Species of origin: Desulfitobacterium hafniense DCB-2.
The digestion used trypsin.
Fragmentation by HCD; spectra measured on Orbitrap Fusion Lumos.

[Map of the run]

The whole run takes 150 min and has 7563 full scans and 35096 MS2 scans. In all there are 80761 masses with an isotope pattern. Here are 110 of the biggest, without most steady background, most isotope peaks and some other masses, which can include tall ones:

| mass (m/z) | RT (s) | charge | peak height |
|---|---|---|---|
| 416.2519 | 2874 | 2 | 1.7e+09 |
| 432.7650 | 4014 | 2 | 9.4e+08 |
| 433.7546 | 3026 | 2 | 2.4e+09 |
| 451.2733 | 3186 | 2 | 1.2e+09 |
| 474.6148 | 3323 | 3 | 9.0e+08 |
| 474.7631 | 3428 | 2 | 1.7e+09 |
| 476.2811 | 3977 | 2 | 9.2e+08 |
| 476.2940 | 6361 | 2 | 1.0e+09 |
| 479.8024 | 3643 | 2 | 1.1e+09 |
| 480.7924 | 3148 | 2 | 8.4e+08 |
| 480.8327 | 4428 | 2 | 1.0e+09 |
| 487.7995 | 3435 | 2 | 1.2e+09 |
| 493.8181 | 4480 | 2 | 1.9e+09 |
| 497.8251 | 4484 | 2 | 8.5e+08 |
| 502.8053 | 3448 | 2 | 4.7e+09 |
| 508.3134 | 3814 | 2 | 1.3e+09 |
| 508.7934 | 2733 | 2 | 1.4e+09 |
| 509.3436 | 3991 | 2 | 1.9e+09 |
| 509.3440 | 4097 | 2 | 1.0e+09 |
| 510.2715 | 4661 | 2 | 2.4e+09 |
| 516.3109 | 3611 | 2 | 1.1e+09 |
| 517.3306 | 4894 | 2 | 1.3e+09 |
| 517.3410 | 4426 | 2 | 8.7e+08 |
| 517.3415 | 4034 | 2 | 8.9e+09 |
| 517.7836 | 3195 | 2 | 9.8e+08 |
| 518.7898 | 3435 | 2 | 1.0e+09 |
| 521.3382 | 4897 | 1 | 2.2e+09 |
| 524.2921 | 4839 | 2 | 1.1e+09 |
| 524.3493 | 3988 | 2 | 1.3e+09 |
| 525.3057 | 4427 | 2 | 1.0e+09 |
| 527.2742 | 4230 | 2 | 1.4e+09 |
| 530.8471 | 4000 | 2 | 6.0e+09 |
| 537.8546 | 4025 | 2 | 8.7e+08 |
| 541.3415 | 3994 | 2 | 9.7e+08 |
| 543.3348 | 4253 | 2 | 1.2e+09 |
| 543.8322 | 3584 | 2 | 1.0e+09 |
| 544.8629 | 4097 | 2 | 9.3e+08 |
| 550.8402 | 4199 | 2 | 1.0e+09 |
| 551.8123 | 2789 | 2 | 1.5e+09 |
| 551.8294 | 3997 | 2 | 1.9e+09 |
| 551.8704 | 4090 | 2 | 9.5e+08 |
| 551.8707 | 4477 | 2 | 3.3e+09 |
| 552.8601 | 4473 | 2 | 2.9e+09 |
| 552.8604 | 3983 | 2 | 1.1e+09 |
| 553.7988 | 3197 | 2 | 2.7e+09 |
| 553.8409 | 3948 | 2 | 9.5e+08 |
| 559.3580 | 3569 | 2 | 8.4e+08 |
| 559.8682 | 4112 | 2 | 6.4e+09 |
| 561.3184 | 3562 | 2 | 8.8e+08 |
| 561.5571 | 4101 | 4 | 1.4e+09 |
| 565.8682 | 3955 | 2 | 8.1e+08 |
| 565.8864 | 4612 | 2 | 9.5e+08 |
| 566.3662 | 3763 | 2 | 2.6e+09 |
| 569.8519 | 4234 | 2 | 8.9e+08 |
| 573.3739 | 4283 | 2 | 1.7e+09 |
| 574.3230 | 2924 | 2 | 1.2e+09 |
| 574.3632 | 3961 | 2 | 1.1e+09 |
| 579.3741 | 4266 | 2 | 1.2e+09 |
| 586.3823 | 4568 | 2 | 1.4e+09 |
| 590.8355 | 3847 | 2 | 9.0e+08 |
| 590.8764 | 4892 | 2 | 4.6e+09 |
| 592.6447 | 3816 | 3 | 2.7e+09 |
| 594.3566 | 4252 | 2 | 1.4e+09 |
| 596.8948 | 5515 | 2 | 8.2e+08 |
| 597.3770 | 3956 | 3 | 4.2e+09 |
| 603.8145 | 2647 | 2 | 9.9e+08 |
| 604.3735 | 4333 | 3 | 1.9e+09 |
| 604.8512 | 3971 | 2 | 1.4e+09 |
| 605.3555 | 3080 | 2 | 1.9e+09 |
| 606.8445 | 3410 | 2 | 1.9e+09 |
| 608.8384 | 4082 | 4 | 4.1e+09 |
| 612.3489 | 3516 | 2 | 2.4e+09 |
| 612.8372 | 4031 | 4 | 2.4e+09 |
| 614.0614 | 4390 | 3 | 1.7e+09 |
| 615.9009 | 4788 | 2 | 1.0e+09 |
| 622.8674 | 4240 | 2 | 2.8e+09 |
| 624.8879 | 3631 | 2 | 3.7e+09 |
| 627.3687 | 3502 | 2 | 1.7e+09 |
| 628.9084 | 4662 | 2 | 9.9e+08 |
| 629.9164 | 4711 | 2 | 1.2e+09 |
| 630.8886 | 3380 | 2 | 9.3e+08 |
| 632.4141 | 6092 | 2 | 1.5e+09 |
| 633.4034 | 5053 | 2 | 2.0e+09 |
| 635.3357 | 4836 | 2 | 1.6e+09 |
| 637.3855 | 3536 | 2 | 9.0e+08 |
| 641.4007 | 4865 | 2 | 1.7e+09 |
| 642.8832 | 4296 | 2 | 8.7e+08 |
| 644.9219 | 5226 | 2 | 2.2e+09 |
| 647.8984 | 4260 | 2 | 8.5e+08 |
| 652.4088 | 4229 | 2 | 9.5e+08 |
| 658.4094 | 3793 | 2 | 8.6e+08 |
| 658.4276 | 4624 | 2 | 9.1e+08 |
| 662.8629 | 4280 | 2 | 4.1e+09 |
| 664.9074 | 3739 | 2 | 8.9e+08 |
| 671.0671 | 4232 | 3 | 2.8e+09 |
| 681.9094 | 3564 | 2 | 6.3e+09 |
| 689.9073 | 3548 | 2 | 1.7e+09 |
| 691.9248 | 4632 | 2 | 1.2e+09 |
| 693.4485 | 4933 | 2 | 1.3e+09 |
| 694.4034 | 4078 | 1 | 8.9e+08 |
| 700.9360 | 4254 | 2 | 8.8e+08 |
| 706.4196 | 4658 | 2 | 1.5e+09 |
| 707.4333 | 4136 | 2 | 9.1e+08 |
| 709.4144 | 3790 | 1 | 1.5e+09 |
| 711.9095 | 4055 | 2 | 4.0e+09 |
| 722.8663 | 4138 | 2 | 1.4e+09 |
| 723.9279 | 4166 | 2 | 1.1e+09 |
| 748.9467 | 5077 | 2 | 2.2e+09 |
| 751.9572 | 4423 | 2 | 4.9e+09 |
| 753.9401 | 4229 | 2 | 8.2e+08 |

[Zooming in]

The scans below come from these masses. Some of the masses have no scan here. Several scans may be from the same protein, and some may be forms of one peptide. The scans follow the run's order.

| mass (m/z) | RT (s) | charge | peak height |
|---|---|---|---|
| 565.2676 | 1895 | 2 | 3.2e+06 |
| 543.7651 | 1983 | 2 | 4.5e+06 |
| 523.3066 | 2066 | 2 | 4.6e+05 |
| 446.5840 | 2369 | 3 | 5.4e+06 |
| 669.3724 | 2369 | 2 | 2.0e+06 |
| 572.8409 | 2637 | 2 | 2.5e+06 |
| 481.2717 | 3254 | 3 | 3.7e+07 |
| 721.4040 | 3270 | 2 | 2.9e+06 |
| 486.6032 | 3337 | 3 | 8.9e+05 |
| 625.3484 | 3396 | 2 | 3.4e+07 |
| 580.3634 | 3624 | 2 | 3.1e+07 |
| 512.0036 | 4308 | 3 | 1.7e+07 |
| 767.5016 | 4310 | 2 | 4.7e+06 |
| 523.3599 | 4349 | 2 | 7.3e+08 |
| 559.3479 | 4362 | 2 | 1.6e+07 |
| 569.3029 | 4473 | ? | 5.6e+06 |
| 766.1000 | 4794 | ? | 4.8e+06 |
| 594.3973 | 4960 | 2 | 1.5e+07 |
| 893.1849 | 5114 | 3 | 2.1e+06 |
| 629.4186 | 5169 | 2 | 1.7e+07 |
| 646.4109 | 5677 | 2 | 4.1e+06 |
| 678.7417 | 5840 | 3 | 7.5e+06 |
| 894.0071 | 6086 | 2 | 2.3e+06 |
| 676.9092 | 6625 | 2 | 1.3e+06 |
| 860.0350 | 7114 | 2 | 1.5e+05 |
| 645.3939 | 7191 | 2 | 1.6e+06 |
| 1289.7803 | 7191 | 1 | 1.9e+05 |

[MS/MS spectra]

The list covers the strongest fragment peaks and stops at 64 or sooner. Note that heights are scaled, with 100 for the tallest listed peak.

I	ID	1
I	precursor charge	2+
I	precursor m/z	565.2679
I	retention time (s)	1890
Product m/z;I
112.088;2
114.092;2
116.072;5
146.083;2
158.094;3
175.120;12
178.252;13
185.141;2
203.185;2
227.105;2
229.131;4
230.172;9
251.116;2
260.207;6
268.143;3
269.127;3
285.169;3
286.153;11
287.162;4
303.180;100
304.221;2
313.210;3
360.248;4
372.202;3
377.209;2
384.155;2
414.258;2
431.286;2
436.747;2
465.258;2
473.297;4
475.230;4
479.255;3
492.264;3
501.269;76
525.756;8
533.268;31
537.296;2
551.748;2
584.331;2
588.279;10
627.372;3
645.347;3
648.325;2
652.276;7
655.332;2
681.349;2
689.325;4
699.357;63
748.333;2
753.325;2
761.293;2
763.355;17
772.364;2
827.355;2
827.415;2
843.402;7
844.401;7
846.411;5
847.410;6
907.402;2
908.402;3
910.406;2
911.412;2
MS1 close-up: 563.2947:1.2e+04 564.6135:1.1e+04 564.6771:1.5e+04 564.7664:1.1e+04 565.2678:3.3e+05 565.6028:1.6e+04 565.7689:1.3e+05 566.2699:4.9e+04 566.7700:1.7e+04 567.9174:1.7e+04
Interpretation: [TMT6plex]-M[Oxidation]TSM[Oxidation]DQR, 0.98
Protein: Uncharacterized protein (Dhaf_2700, B8FWB4)
Labelled peaks: 112.088 R-17 immonium; 158.094 y1-17; 175.120 y1; 230.172 tag ion; 285.169 y2-18; 286.153 y2-17; 303.180 y2; 377.209 b1; 414.258 b2-64; 533.268 precursor-64(2+); 537.296 a3; 588.279 y5-64; 648.325 b4-64; 652.276 y5; 689.325 y6-64; 753.325 y6; 763.355 b5-64; 827.355 b5

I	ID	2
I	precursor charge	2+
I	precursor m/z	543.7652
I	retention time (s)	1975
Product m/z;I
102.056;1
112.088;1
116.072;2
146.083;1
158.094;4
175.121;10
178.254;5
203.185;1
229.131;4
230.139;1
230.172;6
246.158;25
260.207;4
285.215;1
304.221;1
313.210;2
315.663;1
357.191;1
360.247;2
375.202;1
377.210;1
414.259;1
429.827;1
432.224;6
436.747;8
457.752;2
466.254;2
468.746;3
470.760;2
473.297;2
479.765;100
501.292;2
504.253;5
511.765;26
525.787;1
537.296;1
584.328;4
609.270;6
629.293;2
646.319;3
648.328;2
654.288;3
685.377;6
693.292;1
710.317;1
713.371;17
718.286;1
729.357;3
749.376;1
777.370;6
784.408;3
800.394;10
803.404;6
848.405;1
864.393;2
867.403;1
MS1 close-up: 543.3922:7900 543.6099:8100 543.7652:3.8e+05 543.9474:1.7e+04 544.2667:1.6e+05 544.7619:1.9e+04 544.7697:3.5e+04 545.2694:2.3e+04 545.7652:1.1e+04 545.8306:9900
Interpretation: [TMT6plex]-M[Oxidation]TSM[Oxidation]EAR, 0.99
Protein: Uncharacterized protein (Dhaf_2700, B8FWB4)
Labelled peaks: 102.056 E immonium; 112.088 R-17 immonium; 158.094 y1-17; 175.121 y1; 229.131 y2-17; 230.172 tag ion; 246.158 y2; 357.191 y3-18; 375.202 y3; 377.210 b1; 414.259 b2-64; 501.292 b3-64; 511.765 precursor-64(2+); 537.296 a3; 609.270 y5; 646.319 y6-64; 648.328 b4-64; 693.292 y6-17; 710.317 y6; 777.370 b5-64; 848.405 b6-64

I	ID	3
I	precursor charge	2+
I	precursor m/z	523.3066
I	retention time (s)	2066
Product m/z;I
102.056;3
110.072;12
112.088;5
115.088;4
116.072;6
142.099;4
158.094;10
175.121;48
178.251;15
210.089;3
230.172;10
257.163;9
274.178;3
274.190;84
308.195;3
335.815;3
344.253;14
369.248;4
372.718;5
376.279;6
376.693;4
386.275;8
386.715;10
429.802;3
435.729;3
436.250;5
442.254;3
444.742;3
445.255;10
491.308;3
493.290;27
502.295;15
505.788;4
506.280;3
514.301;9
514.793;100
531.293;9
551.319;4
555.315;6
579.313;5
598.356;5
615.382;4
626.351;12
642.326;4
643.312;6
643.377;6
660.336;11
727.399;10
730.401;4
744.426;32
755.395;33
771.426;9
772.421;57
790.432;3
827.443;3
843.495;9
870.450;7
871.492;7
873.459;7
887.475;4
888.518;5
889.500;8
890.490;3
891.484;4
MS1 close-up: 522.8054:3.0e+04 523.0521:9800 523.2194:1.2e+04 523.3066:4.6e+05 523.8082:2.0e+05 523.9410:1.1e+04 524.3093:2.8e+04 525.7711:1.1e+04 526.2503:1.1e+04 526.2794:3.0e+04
Interpretation: [TMT6plex]-REGAEVR, 0.65
Protein: HI0933 family protein (Dhaf_4030, B8FT24), if the peptide is right
Labelled peaks: 102.056 E immonium; 112.088 R-17 immonium; 158.094 y1-17; 175.121 y1; 230.172 tag ion; 257.163 y2-17; 274.190 y2; 386.275 b1; 386.715 b5(2+); 436.250 b6(2+); 514.301 precursor-18(2+); 514.793 precursor-17(2+); 531.293 y5; 555.315 b3-17; 615.382 a4; 626.351 b4-17; 642.326 y6-18; 643.312 y6-17; 643.377 b4; 660.336 y6; 744.426 a5; 755.395 b5-17; 772.421 b5; 843.495 a6; 871.492 b6

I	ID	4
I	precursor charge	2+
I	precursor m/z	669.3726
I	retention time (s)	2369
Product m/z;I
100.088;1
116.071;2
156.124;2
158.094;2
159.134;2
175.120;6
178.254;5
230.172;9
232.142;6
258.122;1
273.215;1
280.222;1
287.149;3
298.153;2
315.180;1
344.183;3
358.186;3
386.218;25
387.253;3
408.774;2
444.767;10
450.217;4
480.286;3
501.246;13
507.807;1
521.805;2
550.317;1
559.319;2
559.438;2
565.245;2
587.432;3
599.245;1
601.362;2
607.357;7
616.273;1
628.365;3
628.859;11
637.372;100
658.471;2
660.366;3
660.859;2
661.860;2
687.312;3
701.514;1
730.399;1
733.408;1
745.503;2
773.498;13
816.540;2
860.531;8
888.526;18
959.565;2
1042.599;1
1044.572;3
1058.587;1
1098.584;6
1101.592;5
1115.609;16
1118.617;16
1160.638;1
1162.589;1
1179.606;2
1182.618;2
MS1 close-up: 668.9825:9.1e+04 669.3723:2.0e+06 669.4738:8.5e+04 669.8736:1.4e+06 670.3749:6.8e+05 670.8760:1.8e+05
Interpretation: [TMT6plex]-K[TMT6plex]ADDAM[Oxidation]GR, 0.99
Protein: Diguanylate cyclase and metal dependent phosphohydrolase (Dhaf_4565, B8FWR8)
Labelled peaks: 158.094 y1-17; 175.120 y1; 230.172 tag ion; 232.142 y2; 315.180 y3-64; 386.218 y4-64; 444.767 b4(2+); 450.217 y4; 480.286 b5(2+); 501.246 y5-64; 559.438 a1; 565.245 y5; 587.432 b1; 616.273 y6-64; 637.372 precursor-64(2+); 658.471 b2; 660.366 precursor-18(2+); 660.859 precursor-17(2+); 687.312 y7-64; 745.503 a3; 773.498 b3; 860.531 a4; 888.526 b4; 959.565 b5; 1042.599 b6-64

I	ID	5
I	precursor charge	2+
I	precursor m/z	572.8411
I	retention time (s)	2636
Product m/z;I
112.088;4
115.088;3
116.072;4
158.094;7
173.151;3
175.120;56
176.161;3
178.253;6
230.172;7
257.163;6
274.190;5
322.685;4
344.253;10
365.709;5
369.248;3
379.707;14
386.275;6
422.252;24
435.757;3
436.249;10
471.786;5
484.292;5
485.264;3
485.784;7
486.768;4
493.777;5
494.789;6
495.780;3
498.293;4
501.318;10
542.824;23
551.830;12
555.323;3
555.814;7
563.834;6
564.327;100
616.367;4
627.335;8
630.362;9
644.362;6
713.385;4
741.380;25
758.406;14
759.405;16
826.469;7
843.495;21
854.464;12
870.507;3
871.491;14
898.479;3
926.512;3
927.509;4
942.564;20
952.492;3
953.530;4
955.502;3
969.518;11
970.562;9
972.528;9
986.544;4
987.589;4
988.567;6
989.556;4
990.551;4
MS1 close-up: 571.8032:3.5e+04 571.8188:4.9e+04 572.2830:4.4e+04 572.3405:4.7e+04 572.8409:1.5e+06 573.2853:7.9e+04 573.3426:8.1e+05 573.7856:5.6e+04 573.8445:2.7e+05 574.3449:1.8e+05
Interpretation: [TMT6plex]-REENIVR, 0.99
Protein: GTP diphosphokinase (Dhaf_3609, B8FQT9)
Labelled peaks: 112.088 R-17 immonium; 158.094 y1-17; 175.120 y1; 230.172 tag ion; 257.163 y2-17; 274.190 y2; 379.707 b4(2+); 386.275 b1; 436.249 b5(2+); 484.292 y4-17; 485.784 b6(2+); 498.293 b2-17; 501.318 y4; 563.834 precursor-18(2+); 564.327 precursor-17(2+); 616.367 a3; 627.335 b3-17; 630.362 y5; 644.362 b3; 741.380 b4-17; 758.406 b4; 759.405 y6; 843.495 a5; 854.464 b5-17; 871.491 b5; 942.564 a6; 953.530 b6-17; 970.562 b6

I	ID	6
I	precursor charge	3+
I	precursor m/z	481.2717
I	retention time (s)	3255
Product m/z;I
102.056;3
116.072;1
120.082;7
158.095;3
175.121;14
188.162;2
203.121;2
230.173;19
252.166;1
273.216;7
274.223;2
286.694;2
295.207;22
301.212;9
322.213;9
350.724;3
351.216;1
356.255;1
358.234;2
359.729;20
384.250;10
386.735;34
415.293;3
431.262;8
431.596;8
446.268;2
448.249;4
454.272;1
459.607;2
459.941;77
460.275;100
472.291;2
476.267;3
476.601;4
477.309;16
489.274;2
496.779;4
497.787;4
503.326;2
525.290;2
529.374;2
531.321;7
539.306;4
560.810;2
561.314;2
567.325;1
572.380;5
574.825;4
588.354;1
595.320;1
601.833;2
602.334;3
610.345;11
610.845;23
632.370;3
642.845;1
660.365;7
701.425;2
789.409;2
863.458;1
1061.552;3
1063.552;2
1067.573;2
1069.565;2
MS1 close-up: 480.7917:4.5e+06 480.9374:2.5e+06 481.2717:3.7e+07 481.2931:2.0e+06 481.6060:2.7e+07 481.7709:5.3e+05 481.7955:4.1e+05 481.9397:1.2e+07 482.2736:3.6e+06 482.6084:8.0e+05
Interpretation: [TMT6plex]-AM[Oxidation]FEEGK[TMT6plex]R, 0.99
Protein: Aminotransferase (Dhaf_2311, B8FTA8)
Labelled peaks: 102.056 E immonium; 120.082 F immonium; 158.095 y1-17; 175.121 y1; 230.173 tag ion; 273.216 a1; 286.694 y3-17(2+); 295.207 y3(2+); 301.212 b1; 350.724 y4-18(2+); 351.216 y4-17(2+); 359.729 y4(2+); 384.250 b2-64; 448.249 b2; 459.941 precursor-64(3+); 460.275 precursor-64(3+) M+1; 489.274 y6-17(2+); 497.787 y6(2+); 531.321 b3-64; 567.325 a3; 572.380 y3-17; 595.320 b3; 660.365 b4-64; 701.425 y4-17; 789.409 b5-64

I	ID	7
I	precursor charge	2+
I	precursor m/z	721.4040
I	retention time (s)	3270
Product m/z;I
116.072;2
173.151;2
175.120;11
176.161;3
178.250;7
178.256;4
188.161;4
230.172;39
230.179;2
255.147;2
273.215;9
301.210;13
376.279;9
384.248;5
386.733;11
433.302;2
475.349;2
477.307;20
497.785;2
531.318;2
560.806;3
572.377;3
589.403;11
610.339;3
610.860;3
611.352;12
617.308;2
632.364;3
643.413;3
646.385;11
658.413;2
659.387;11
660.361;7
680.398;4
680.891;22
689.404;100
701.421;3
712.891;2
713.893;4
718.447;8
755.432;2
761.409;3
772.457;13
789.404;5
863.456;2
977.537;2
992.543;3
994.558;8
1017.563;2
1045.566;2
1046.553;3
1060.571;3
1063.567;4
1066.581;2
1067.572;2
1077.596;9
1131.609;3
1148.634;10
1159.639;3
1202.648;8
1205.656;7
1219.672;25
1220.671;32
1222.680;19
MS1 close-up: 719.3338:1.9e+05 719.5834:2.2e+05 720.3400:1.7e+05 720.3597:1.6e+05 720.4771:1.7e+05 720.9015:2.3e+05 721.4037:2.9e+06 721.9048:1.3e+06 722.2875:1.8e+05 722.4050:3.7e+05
The same neutral mass as scan 6, at another charge and at about the same time. The peaks in common include scan 6's b1, y1 and y6(2+).
Interpretation: [TMT6plex]-AM[Oxidation]FEEGK[TMT6plex]R, 0.90
Protein: Aminotransferase (Dhaf_2311, B8FTA8)
Labelled peaks: 175.120 y1; 230.172 tag ion; 273.215 a1; 301.210 b1; 384.248 b2-64; 497.785 y6(2+); 531.318 b3-64; 572.377 y3-17; 589.403 y3; 660.361 b4-64; 689.404 precursor-64(2+); 701.421 y4-17; 712.891 precursor-17(2+); 718.447 y4; 789.404 b5-64; 977.537 y6-17; 994.558 y6; 1077.596 y7-64

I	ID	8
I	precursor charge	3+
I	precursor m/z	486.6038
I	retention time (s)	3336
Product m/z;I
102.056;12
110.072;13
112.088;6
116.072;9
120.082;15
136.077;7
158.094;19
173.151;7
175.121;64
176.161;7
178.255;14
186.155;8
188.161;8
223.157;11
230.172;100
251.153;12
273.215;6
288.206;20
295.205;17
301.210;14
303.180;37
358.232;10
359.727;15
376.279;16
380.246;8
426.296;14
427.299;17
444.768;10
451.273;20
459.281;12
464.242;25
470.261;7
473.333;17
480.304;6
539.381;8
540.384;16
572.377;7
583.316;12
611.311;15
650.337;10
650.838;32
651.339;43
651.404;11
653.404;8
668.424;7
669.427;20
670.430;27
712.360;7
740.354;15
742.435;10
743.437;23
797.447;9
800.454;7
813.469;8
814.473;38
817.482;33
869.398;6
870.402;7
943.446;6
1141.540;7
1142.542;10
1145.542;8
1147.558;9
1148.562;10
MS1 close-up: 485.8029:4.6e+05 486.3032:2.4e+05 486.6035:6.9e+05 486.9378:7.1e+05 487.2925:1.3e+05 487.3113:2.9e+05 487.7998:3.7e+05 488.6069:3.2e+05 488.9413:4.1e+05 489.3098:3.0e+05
Compared with scan 6, this peptide measures about 16.00 Da heavier. The peaks in common include scan 6's b1, y1, y3(2+) and y4(2+). Shifted by that mass: scan 6's b2 to 464.242, b3 to 611.311.
Interpretation: [TMT6plex]-AM[Dioxidation]FEEGK[TMT6plex]R, 0.90
Protein: Aminotransferase (Dhaf_2311, B8FTA8)
Labelled peaks: 102.056 E immonium; 112.088 R-17 immonium; 120.082 F immonium; 158.094 y1-17; 175.121 y1; 230.172 tag ion; 273.215 a1; 295.205 y3(2+); 301.210 b1; 359.727 y4(2+); 464.242 b2; 572.377 y3-17; 583.316 a3; 611.311 b3; 712.360 a4; 740.354 b4; 869.398 b5

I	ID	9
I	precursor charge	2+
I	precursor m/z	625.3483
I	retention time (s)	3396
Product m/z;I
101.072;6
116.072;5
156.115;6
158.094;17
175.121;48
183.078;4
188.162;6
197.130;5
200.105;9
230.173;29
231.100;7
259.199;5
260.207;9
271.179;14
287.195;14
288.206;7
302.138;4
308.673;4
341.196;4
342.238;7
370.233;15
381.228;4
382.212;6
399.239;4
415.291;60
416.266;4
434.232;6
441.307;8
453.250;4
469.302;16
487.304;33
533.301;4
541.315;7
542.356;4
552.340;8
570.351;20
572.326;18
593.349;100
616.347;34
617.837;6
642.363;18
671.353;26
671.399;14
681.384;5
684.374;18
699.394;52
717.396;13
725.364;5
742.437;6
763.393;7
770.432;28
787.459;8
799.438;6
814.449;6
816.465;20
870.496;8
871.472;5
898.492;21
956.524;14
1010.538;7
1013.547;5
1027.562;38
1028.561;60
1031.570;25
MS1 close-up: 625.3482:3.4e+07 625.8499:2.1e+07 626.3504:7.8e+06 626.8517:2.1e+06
Interpretation: [TMT6plex]-GM[Oxidation]VTEAQLR, 0.99
Protein: Outer membrane efflux protein (Dhaf_4480, B8FWI3)
Labelled peaks: 101.072 Q immonium; 158.094 y1-17; 175.121 y1; 230.173 tag ion; 259.199 a1; 271.179 y2-17; 287.195 b1; 288.206 y2; 302.138 int TEA; 370.233 b2-64; 399.239 y3-17; 416.266 y3; 434.232 b2; 469.302 b3-64; 487.304 y4; 533.301 b3; 570.351 b4-64; 593.349 precursor-64(2+); 616.347 y5; 699.394 b5-64; 717.396 y6; 763.393 b5; 770.432 b6-64; 799.438 y7-17; 816.465 y7; 898.492 b7-64

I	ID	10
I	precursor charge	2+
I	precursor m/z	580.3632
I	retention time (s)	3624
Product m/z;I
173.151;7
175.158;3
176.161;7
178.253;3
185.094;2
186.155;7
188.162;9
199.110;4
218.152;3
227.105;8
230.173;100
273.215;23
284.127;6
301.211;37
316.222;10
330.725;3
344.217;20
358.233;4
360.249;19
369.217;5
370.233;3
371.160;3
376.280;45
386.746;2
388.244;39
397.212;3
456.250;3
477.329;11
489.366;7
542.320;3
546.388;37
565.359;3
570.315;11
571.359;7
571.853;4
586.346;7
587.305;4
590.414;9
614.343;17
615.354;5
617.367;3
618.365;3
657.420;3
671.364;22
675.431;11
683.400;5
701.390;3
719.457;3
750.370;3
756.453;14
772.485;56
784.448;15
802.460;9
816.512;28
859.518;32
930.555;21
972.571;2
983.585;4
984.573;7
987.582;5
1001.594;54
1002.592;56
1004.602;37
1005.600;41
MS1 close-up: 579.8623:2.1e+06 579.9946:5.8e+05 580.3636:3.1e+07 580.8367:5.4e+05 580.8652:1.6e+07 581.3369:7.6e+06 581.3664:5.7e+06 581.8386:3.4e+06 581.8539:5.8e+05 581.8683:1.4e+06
Interpretation: [TMT6plex]-ASPEGIK[TMT6plex], 0.99
Protein: GTP diphosphokinase (Dhaf_3609, B8FQT9)
Labelled peaks: 185.094 int SP; 199.110 int PE-28; 227.105 int PE; 230.173 tag ion; 273.215 a1; 284.127 int PEG; 301.211 b1; 360.249 a2; 370.233 b2-18; 371.160 int SPEG; 376.280 y1; 386.746 y5(2+); 388.244 b2; 397.212 int PEGI; 489.366 y2; 546.388 y3; 571.359 precursor-18(2+); 571.853 precursor-17(2+); 586.346 a4; 614.343 b4; 657.420 y4-18; 671.364 b5; 675.431 y4; 756.453 a6; 772.485 y5; 784.448 b6; 859.518 y6

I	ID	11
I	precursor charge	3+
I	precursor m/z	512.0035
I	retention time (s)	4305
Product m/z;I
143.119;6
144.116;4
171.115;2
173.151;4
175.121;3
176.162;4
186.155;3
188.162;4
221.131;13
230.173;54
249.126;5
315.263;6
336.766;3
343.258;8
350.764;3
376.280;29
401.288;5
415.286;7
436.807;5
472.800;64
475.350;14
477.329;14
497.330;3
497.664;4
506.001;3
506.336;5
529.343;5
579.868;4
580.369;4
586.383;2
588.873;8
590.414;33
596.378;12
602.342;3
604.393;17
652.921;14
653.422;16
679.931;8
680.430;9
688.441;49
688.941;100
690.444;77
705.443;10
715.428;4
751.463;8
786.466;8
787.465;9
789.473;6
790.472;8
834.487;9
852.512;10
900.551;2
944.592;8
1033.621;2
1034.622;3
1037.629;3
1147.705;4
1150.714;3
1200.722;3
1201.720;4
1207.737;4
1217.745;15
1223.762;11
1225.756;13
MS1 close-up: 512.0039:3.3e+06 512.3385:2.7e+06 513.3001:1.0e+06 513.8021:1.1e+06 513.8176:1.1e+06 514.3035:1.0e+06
Interpretation: [TMT6plex]-LK[TMT6plex]EDLTK[TMT6plex], 0.99
Protein: GTP diphosphokinase (Dhaf_3609, B8FQT9)
Labelled peaks: 230.173 tag ion; 315.263 a1; 343.258 b1; 350.764 b2(2+); 376.280 y1; 415.286 b3(2+); 472.800 b4(2+); 477.329 y2; 506.001 precursor-18(3+); 506.336 precursor-18(3+) M+1; 529.343 b5(2+); 579.868 b6(2+); 580.369 b6(2+) M+1; 590.414 y3; 596.378 y6(2+); 602.342 int K[TMT6plex]ED; 705.443 y4; 715.428 int K[TMT6plex]EDL; 834.487 y5; 944.592 b4

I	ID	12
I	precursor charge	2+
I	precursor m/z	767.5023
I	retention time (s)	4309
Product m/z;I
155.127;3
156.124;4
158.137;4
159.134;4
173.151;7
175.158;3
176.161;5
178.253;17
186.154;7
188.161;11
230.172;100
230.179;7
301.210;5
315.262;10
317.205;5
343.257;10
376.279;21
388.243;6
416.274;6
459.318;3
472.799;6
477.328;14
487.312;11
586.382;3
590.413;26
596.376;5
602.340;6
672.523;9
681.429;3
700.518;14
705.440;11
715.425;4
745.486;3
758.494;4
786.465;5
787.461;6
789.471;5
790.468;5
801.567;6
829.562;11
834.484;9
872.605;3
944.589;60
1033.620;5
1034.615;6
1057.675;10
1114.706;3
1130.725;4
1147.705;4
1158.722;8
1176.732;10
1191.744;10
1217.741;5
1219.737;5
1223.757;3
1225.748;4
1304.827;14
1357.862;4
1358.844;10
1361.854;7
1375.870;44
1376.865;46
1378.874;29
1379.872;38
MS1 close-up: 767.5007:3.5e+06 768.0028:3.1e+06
Same neutral mass as scan 11, at another charge and at about the same time. Recurring here: that scan's b4, b4(2+), y1, y2, y3, y4, y5 and y6(2+).
Interpretation: [TMT6plex]-LK[TMT6plex]EDLTK[TMT6plex], 0.99
Protein: GTP diphosphokinase (Dhaf_3609, B8FQT9)
Labelled peaks: 230.172 tag ion; 315.262 a1; 343.257 b1; 376.279 y1; 459.318 y2-18; 472.799 b4(2+); 477.328 y2; 590.413 y3; 596.376 y6(2+); 602.340 int K[TMT6plex]ED; 672.523 a2; 700.518 b2; 705.440 y4; 715.425 int K[TMT6plex]EDL; 758.494 precursor-18(2+); 801.567 a3; 829.562 b3; 834.484 y5; 944.589 b4; 1057.675 b5; 1130.725 a6; 1158.722 b6; 1191.744 y6

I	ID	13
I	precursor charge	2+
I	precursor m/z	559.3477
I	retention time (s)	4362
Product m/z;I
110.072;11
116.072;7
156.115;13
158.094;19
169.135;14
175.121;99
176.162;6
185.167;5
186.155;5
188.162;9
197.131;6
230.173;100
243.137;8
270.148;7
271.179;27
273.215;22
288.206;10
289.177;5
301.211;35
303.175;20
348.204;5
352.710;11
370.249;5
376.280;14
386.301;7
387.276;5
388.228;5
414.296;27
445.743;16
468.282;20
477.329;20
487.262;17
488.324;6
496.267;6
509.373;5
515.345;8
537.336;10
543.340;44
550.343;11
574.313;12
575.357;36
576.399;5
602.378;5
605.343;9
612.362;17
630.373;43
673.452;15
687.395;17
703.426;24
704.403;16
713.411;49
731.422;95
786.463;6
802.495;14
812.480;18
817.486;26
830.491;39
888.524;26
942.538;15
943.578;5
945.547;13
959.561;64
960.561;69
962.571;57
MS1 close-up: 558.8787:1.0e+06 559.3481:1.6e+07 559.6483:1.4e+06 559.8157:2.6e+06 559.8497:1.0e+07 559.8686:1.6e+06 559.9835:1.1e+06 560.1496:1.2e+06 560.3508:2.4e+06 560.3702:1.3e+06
Interpretation: [TMT6plex]-ALESTVLR, 0.99
Protein: Diguanylate cyclase and metal dependent phosphohydrolase (Dhaf_4565, B8FWR8)
Labelled peaks: 158.094 y1-17; 175.121 y1; 230.173 tag ion; 243.137 int LE; 271.179 y2-17; 273.215 a1; 288.206 y2; 301.211 b1; 370.249 y3-17; 386.301 a2; 387.276 y3; 414.296 b2; 488.324 y4; 515.345 a3; 543.340 b3; 550.343 precursor-18(2+); 575.357 y5; 602.378 a4; 612.362 b4-18; 630.373 b4; 703.426 a5; 704.403 y6; 713.411 b5-18; 731.422 b5; 802.495 a6; 812.480 b6-18; 817.486 y7; 830.491 b6; 943.578 b7

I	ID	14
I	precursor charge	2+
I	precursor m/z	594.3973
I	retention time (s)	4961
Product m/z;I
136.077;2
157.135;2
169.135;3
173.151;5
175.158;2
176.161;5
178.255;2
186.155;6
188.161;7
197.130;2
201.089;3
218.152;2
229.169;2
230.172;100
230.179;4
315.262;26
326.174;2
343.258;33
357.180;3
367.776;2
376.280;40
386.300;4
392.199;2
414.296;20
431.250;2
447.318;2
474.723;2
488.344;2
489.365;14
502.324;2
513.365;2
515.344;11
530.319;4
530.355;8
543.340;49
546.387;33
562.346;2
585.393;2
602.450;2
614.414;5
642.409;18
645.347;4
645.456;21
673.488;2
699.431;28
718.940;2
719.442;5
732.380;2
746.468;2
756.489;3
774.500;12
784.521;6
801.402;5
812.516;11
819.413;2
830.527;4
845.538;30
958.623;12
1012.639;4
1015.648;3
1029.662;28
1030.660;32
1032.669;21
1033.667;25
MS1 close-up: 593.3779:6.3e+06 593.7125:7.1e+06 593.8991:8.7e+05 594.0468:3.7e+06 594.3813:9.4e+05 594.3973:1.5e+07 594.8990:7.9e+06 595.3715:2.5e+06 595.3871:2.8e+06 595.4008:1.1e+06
Interpretation: [TMT6plex]-LAEVGIK[TMT6plex], 0.99
Protein: GTP diphosphokinase (Dhaf_3609, B8FQT9)
Labelled peaks: 201.089 int AE; 230.172 tag ion; 315.262 a1; 343.258 b1; 357.180 int AEVG; 376.280 y1; 386.300 a2; 414.296 b2; 489.365 y2; 515.344 a3; 543.340 b3; 546.387 y3; 585.393 precursor-18(2+); 614.414 a4; 642.409 b4; 645.456 y4; 699.431 b5; 756.489 y5-18; 774.500 y5; 784.521 a6; 812.516 b6; 845.538 y6

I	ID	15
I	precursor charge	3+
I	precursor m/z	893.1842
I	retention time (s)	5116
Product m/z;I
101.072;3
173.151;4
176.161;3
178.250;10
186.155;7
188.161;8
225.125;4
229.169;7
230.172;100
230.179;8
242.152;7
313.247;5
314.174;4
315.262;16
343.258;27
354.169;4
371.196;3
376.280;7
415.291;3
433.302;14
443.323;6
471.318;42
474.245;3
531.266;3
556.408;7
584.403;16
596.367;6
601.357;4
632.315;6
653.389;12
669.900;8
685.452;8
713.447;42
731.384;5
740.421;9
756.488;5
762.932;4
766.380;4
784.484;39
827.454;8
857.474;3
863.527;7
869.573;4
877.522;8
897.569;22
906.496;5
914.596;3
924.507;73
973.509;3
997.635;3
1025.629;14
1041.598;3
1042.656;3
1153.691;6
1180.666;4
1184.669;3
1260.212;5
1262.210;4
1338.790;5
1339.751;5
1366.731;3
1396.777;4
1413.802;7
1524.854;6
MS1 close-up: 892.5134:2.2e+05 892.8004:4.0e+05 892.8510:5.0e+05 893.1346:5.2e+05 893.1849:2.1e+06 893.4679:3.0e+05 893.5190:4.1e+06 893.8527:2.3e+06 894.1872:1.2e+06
Interpretation: [TMT6plex]-LQLEALQQGEGK[TMT6plex]PSSGYGK[TMT6plex], 0.99
Protein: GTP diphosphokinase (Dhaf_3609, B8FQT9)
Labelled peaks: 101.072 Q immonium; 230.172 tag ion; 242.152 int QL; 314.174 int LEA; 315.262 a1; 343.258 b1; 371.196 int QLE; 376.280 y1; 415.291 y2-18; 433.302 y2; 443.323 a2; 471.318 b2; 556.408 a3; 584.403 b3; 596.367 y3; 601.357 int GEGK[TMT6plex]; 653.389 y4; 669.900 y9(2+); 685.452 a4; 713.447 b4; 740.421 y5; 756.488 a5; 762.932 y11(2+); 784.484 b5; 827.454 y6; 869.573 a6; 877.522 b12(2+); 897.569 b6; 906.496 y7-18; 924.507 y7; 997.635 a7; 1025.629 b7; 1041.598 b16(2+); 1153.691 b8; 1338.790 y9; 1339.751 b10; 1396.777 b11; 1524.854 y11

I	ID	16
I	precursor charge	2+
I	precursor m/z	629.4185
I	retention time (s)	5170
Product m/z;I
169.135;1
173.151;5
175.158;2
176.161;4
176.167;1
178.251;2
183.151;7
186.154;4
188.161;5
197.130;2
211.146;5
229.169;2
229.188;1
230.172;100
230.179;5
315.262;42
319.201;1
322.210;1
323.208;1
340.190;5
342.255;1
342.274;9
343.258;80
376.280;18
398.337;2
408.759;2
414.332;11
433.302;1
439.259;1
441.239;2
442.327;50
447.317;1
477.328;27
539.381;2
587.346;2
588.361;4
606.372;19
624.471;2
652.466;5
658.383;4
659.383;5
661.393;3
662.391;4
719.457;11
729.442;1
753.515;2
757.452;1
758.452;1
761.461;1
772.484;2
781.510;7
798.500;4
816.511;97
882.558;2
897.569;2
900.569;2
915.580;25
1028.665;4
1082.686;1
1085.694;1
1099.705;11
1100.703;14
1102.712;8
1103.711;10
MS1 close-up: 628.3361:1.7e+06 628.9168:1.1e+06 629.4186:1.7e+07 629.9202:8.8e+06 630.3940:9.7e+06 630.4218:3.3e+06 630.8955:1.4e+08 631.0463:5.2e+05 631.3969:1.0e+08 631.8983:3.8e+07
Interpretation: [TMT6plex]-IVPLETK[TMT6plex], 0.99
Protein: GTP diphosphokinase (Dhaf_3609, B8FQT9)
Labelled peaks: 169.135 int VP-28; 183.151 int PL-28; 197.130 int VP; 211.146 int PL; 230.172 tag ion; 315.262 a1; 340.190 int PLE; 343.258 b1; 376.280 y1; 408.759 y5(2+); 414.332 a2; 439.259 int VPLE; 441.239 int PLET; 442.327 b2; 477.328 y2; 539.381 b3; 588.361 y3-18; 606.372 y3; 624.471 a4; 652.466 b4; 719.457 y4; 753.515 a5; 781.510 b5; 798.500 y5-18; 816.511 y5; 882.558 b6; 897.569 y6-18; 915.580 y6

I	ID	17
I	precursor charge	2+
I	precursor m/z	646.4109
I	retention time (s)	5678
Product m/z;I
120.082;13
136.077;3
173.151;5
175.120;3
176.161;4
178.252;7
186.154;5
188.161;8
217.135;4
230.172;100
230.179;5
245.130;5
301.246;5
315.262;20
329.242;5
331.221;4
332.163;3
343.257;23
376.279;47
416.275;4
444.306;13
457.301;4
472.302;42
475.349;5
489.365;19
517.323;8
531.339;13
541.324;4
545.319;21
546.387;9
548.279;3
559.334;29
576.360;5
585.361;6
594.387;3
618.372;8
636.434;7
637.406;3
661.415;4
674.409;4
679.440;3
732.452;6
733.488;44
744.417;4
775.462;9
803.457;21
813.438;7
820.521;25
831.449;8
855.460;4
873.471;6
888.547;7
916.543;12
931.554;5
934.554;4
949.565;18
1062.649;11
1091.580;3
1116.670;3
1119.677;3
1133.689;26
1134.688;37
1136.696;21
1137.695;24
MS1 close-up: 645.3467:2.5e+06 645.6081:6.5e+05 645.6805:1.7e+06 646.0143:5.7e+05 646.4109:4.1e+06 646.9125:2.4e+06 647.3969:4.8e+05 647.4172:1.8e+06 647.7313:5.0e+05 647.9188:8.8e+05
Interpretation: [TMT6plex]-LESPFLK[TMT6plex], 0.99
Protein: HI0933 family protein (Dhaf_4030, B8FT24)
Labelled peaks: 120.082 F immonium; 217.135 int PF-28; 230.172 tag ion; 245.130 int PF; 315.262 a1; 332.163 int SPF; 343.257 b1; 376.279 y1; 444.306 a2; 472.302 b2; 489.365 y2; 531.339 a3; 541.324 b3-18; 559.334 b3; 636.434 y3; 637.406 precursor-18(2+); 733.488 y4; 775.462 a5; 803.457 b5; 820.521 y5; 888.547 a6; 916.543 b6; 931.554 y6-18; 949.565 y6

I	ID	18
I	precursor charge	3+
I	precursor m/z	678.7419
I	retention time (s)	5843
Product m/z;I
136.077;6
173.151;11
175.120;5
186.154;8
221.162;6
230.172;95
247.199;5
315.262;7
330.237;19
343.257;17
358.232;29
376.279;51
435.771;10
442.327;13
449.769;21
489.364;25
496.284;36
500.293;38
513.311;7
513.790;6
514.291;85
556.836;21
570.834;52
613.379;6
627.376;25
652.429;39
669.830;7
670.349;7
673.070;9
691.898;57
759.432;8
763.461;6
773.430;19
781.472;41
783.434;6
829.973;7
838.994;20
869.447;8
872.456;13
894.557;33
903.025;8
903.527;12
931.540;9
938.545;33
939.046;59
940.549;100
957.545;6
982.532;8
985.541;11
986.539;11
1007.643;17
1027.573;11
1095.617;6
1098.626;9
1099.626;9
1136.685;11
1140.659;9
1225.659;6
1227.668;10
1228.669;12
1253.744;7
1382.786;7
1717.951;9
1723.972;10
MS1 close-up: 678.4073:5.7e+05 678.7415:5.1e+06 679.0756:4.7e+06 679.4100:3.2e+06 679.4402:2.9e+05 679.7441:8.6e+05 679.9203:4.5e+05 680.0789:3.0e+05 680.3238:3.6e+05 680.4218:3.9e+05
Interpretation: [TMT6plex]-ILVSGDSLPAAEYLK[TMT6plex], 0.75
Protein: N-acetyltransferase domain-containing protein (DSY1398, Q24XQ5), if the peptide is right
Labelled peaks: 136.077 Y immonium; 230.172 tag ion; 315.262 a1; 343.257 b1; 376.279 y1; 489.364 y2; 652.429 y3; 673.070 precursor-17(3+); 763.461 y4-18; 781.472 y4; 1253.744 b11; 1382.786 b12

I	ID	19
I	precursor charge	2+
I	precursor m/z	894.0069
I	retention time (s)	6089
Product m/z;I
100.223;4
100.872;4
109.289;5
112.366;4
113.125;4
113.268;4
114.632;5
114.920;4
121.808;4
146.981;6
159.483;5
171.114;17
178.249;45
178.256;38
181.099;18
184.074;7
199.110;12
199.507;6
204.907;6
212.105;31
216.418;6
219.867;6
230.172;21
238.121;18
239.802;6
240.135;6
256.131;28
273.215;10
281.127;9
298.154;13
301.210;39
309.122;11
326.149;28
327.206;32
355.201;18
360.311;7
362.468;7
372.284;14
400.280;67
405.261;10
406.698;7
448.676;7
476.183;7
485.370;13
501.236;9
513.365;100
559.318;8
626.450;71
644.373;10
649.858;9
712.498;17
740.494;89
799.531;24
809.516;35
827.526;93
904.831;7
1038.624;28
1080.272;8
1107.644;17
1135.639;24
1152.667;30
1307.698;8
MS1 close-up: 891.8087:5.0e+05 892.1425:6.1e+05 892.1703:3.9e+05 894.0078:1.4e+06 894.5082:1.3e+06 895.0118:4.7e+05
Interpretation: [TMT6plex]-AVLINSPNNPTGVVY, 0.99
Protein: Aminotransferase (Dhaf_2311, B8FTA8)
Labelled peaks: 171.114 int PT-28; 181.099 int PT-18; 199.110 int PT; 212.105 int PN; 230.172 tag ion; 238.121 int PTG-18; 256.131 int PTG; 273.215 a1; 301.210 b1; 326.149 int PNN; 355.201 int PTGV; 372.284 a2; 400.280 b2; 485.370 a3; 513.365 b3; 626.450 b4; 712.498 a5; 740.494 b5; 799.531 a6; 809.516 b6-18; 827.526 b6; 1038.624 b8; 1135.639 b9-17; 1152.667 b9

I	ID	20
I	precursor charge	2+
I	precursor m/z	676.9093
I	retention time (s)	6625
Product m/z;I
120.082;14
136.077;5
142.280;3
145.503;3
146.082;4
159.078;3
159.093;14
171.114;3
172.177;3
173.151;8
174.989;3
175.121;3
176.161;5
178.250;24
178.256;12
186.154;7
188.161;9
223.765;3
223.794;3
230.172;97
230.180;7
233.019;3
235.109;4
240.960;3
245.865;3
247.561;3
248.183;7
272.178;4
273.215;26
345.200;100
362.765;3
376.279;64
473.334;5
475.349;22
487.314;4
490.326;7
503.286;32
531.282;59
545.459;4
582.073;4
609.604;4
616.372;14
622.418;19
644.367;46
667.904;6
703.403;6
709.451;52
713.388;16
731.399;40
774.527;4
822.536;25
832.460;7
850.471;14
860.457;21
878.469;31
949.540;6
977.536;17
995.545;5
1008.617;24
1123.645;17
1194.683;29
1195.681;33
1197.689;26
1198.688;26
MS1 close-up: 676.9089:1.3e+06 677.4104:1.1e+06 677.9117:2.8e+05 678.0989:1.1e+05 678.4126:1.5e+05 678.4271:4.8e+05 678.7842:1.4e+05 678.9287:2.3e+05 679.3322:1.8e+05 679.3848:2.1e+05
Interpretation: [TMT6plex]-DWLSFVK[TMT6plex], 0.99
Protein: GTP diphosphokinase (Dhaf_3609, B8FQT9)
Labelled peaks: 120.082 F immonium; 159.093 W immonium; 230.172 tag ion; 235.109 int SF; 345.200 b1; 376.279 y1; 475.349 y2; 503.286 a2; 531.282 b2; 616.372 a3; 622.418 y3; 644.367 b3; 667.904 precursor-18(2+); 703.403 a4; 709.451 y4; 713.388 b4-18; 731.399 b4; 822.536 y5; 850.471 a5; 860.457 b5-18; 878.469 b5; 949.540 a6; 977.536 b6; 1008.617 y6

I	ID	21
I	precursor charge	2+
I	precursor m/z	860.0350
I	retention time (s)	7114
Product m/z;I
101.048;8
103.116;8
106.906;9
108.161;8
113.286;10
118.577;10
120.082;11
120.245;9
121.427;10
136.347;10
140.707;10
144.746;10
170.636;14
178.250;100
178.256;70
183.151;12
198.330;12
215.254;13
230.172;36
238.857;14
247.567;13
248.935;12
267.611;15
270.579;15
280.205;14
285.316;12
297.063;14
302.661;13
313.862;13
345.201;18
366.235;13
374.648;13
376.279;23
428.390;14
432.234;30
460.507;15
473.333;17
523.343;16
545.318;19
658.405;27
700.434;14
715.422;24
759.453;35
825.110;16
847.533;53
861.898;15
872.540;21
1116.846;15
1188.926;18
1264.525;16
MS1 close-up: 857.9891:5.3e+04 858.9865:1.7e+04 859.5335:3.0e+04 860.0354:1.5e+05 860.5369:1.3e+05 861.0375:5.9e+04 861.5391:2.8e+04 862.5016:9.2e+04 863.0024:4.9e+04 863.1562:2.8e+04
Interpretation: [TMT6plex]-DSILTIPLNFK[TMT6plex], 0.99
Protein: Diguanylate cyclase and metal dependent phosphohydrolase (Dhaf_4565, B8FWR8)
Labelled peaks: 120.082 F immonium; 230.172 tag ion; 345.201 b1; 376.279 y1; 432.234 b2; 545.318 b3; 658.405 b4; 759.453 b5; 847.533 y5; 872.540 b6

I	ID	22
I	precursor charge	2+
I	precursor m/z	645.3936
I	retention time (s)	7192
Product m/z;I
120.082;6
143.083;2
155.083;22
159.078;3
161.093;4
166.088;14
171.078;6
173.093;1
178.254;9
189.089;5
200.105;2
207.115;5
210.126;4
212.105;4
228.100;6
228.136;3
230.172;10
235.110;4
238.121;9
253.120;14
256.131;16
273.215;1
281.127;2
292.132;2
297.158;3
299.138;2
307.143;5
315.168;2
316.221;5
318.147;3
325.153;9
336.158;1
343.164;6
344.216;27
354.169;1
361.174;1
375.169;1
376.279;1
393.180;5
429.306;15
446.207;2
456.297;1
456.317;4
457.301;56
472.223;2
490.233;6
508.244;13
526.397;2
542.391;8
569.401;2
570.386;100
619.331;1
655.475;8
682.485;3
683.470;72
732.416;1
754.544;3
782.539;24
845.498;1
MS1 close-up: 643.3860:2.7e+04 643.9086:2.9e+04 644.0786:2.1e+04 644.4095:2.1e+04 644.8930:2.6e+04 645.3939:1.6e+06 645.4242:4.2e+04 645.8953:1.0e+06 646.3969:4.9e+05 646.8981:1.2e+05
Interpretation: [TMT6plex]-NILIVPGTSF, 0.99
Protein: Aminotransferase (Dhaf_2311, B8FTA8)
Labelled peaks: 120.082 F immonium; 155.083 int PG; 159.078 int GT; 161.093 int TS-28; 166.088 y1; 171.078 int TS-18; 189.089 int TS; 230.172 tag ion; 235.110 y2-18; 238.121 int PGT-18; 253.120 y2; 256.131 int PGT; 316.221 a1; 336.158 y3-18; 343.164 int PGTS; 344.216 b1; 354.169 y3; 393.180 y4-18; 429.306 a2; 457.301 b2; 490.233 y5-18; 508.244 y5; 542.391 a3; 570.386 b3; 655.475 a4; 683.470 b4; 754.544 a5; 782.539 b5

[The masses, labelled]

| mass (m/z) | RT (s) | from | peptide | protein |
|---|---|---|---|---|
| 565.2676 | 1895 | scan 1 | [TMT6plex]-M[Oxidation]TSM[Oxidation]DQR | Uncharacterized protein (B8FWB4) |
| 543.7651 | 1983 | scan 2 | [TMT6plex]-M[Oxidation]TSM[Oxidation]EAR | Uncharacterized protein (B8FWB4) |
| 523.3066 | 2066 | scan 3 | [TMT6plex]-REGAEVR (uncertain) | HI0933 family protein (B8FT24), if the peptide is right |
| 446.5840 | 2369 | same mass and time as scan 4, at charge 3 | [TMT6plex]-K[TMT6plex]ADDAM[Oxidation]GR | Diguanylate cyclase and metal dependent phosphohydrolase (B8FWR8) |
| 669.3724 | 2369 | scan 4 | [TMT6plex]-K[TMT6plex]ADDAM[Oxidation]GR | Diguanylate cyclase and metal dependent phosphohydrolase (B8FWR8) |
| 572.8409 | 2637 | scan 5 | [TMT6plex]-REENIVR | GTP diphosphokinase (B8FQT9) |
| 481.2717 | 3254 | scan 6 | [TMT6plex]-AM[Oxidation]FEEGK[TMT6plex]R | Aminotransferase (B8FTA8) |
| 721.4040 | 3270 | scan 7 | [TMT6plex]-AM[Oxidation]FEEGK[TMT6plex]R | Aminotransferase (B8FTA8) |
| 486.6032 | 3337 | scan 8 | [TMT6plex]-AM[Dioxidation]FEEGK[TMT6plex]R | Aminotransferase (B8FTA8) |
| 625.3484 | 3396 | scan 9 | [TMT6plex]-GM[Oxidation]VTEAQLR | Outer membrane efflux protein (B8FWI3) |
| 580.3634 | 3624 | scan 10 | [TMT6plex]-ASPEGIK[TMT6plex] | GTP diphosphokinase (B8FQT9) |
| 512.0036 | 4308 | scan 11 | [TMT6plex]-LK[TMT6plex]EDLTK[TMT6plex] | GTP diphosphokinase (B8FQT9) |
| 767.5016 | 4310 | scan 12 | [TMT6plex]-LK[TMT6plex]EDLTK[TMT6plex] | GTP diphosphokinase (B8FQT9) |
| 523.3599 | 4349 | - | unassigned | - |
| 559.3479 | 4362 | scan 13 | [TMT6plex]-ALESTVLR | Diguanylate cyclase and metal dependent phosphohydrolase (B8FWR8) |
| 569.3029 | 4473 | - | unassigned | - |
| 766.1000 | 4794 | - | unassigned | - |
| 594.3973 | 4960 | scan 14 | [TMT6plex]-LAEVGIK[TMT6plex] | GTP diphosphokinase (B8FQT9) |
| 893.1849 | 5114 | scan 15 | [TMT6plex]-LQLEALQQGEGK[TMT6plex]PSSGYGK[TMT6plex] | GTP diphosphokinase (B8FQT9) |
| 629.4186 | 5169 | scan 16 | [TMT6plex]-IVPLETK[TMT6plex] | GTP diphosphokinase (B8FQT9) |
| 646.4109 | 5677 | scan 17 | [TMT6plex]-LESPFLK[TMT6plex] | HI0933 family protein (B8FT24) |
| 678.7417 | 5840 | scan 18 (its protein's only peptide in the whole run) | [TMT6plex]-ILVSGDSLPAAEYLK[TMT6plex] (uncertain) | N-acetyltransferase domain-containing protein (Q24XQ5), if the peptide is right (rests on one peptide) |
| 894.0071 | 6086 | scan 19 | [TMT6plex]-AVLINSPNNPTGVVY | Aminotransferase (B8FTA8) |
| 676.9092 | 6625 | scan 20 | [TMT6plex]-DWLSFVK[TMT6plex] | GTP diphosphokinase (B8FQT9) |
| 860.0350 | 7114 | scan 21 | [TMT6plex]-DSILTIPLNFK[TMT6plex] | Diguanylate cyclase and metal dependent phosphohydrolase (B8FWR8) |
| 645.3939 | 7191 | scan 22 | [TMT6plex]-NILIVPGTSF | Aminotransferase (B8FTA8) |
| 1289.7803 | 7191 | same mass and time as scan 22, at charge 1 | [TMT6plex]-NILIVPGTSF | Aminotransferase (B8FTA8) |

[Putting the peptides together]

- Scans 1 and 2: 2 peptides of Uncharacterized protein (Dhaf_2700, B8FWB4). These scans cover residues 40-46 and 75-81 of its 145 residues.
- Scans 4, 13 and 21: 3 peptides of Diguanylate cyclase and metal dependent phosphohydrolase (Dhaf_4565, B8FWR8). These scans cover residues 191-198, 316-326 and 637-644 of its 833 residues.
- Scans 5, 10, 11, 12, 14, 15, 16 and 20: 7 peptides of GTP diphosphokinase (Dhaf_3609, B8FQT9). These scans cover residues 13-19, 222-228, 429-435, 456-462, 479-485, 543-549 and 555-573 of its 726 residues.
- Scans 6, 7, 8, 19 and 22: 3 peptides of Aminotransferase (Dhaf_2311, B8FTA8). These scans cover residues 18-25, 172-186 and 353-362 of its 398 residues.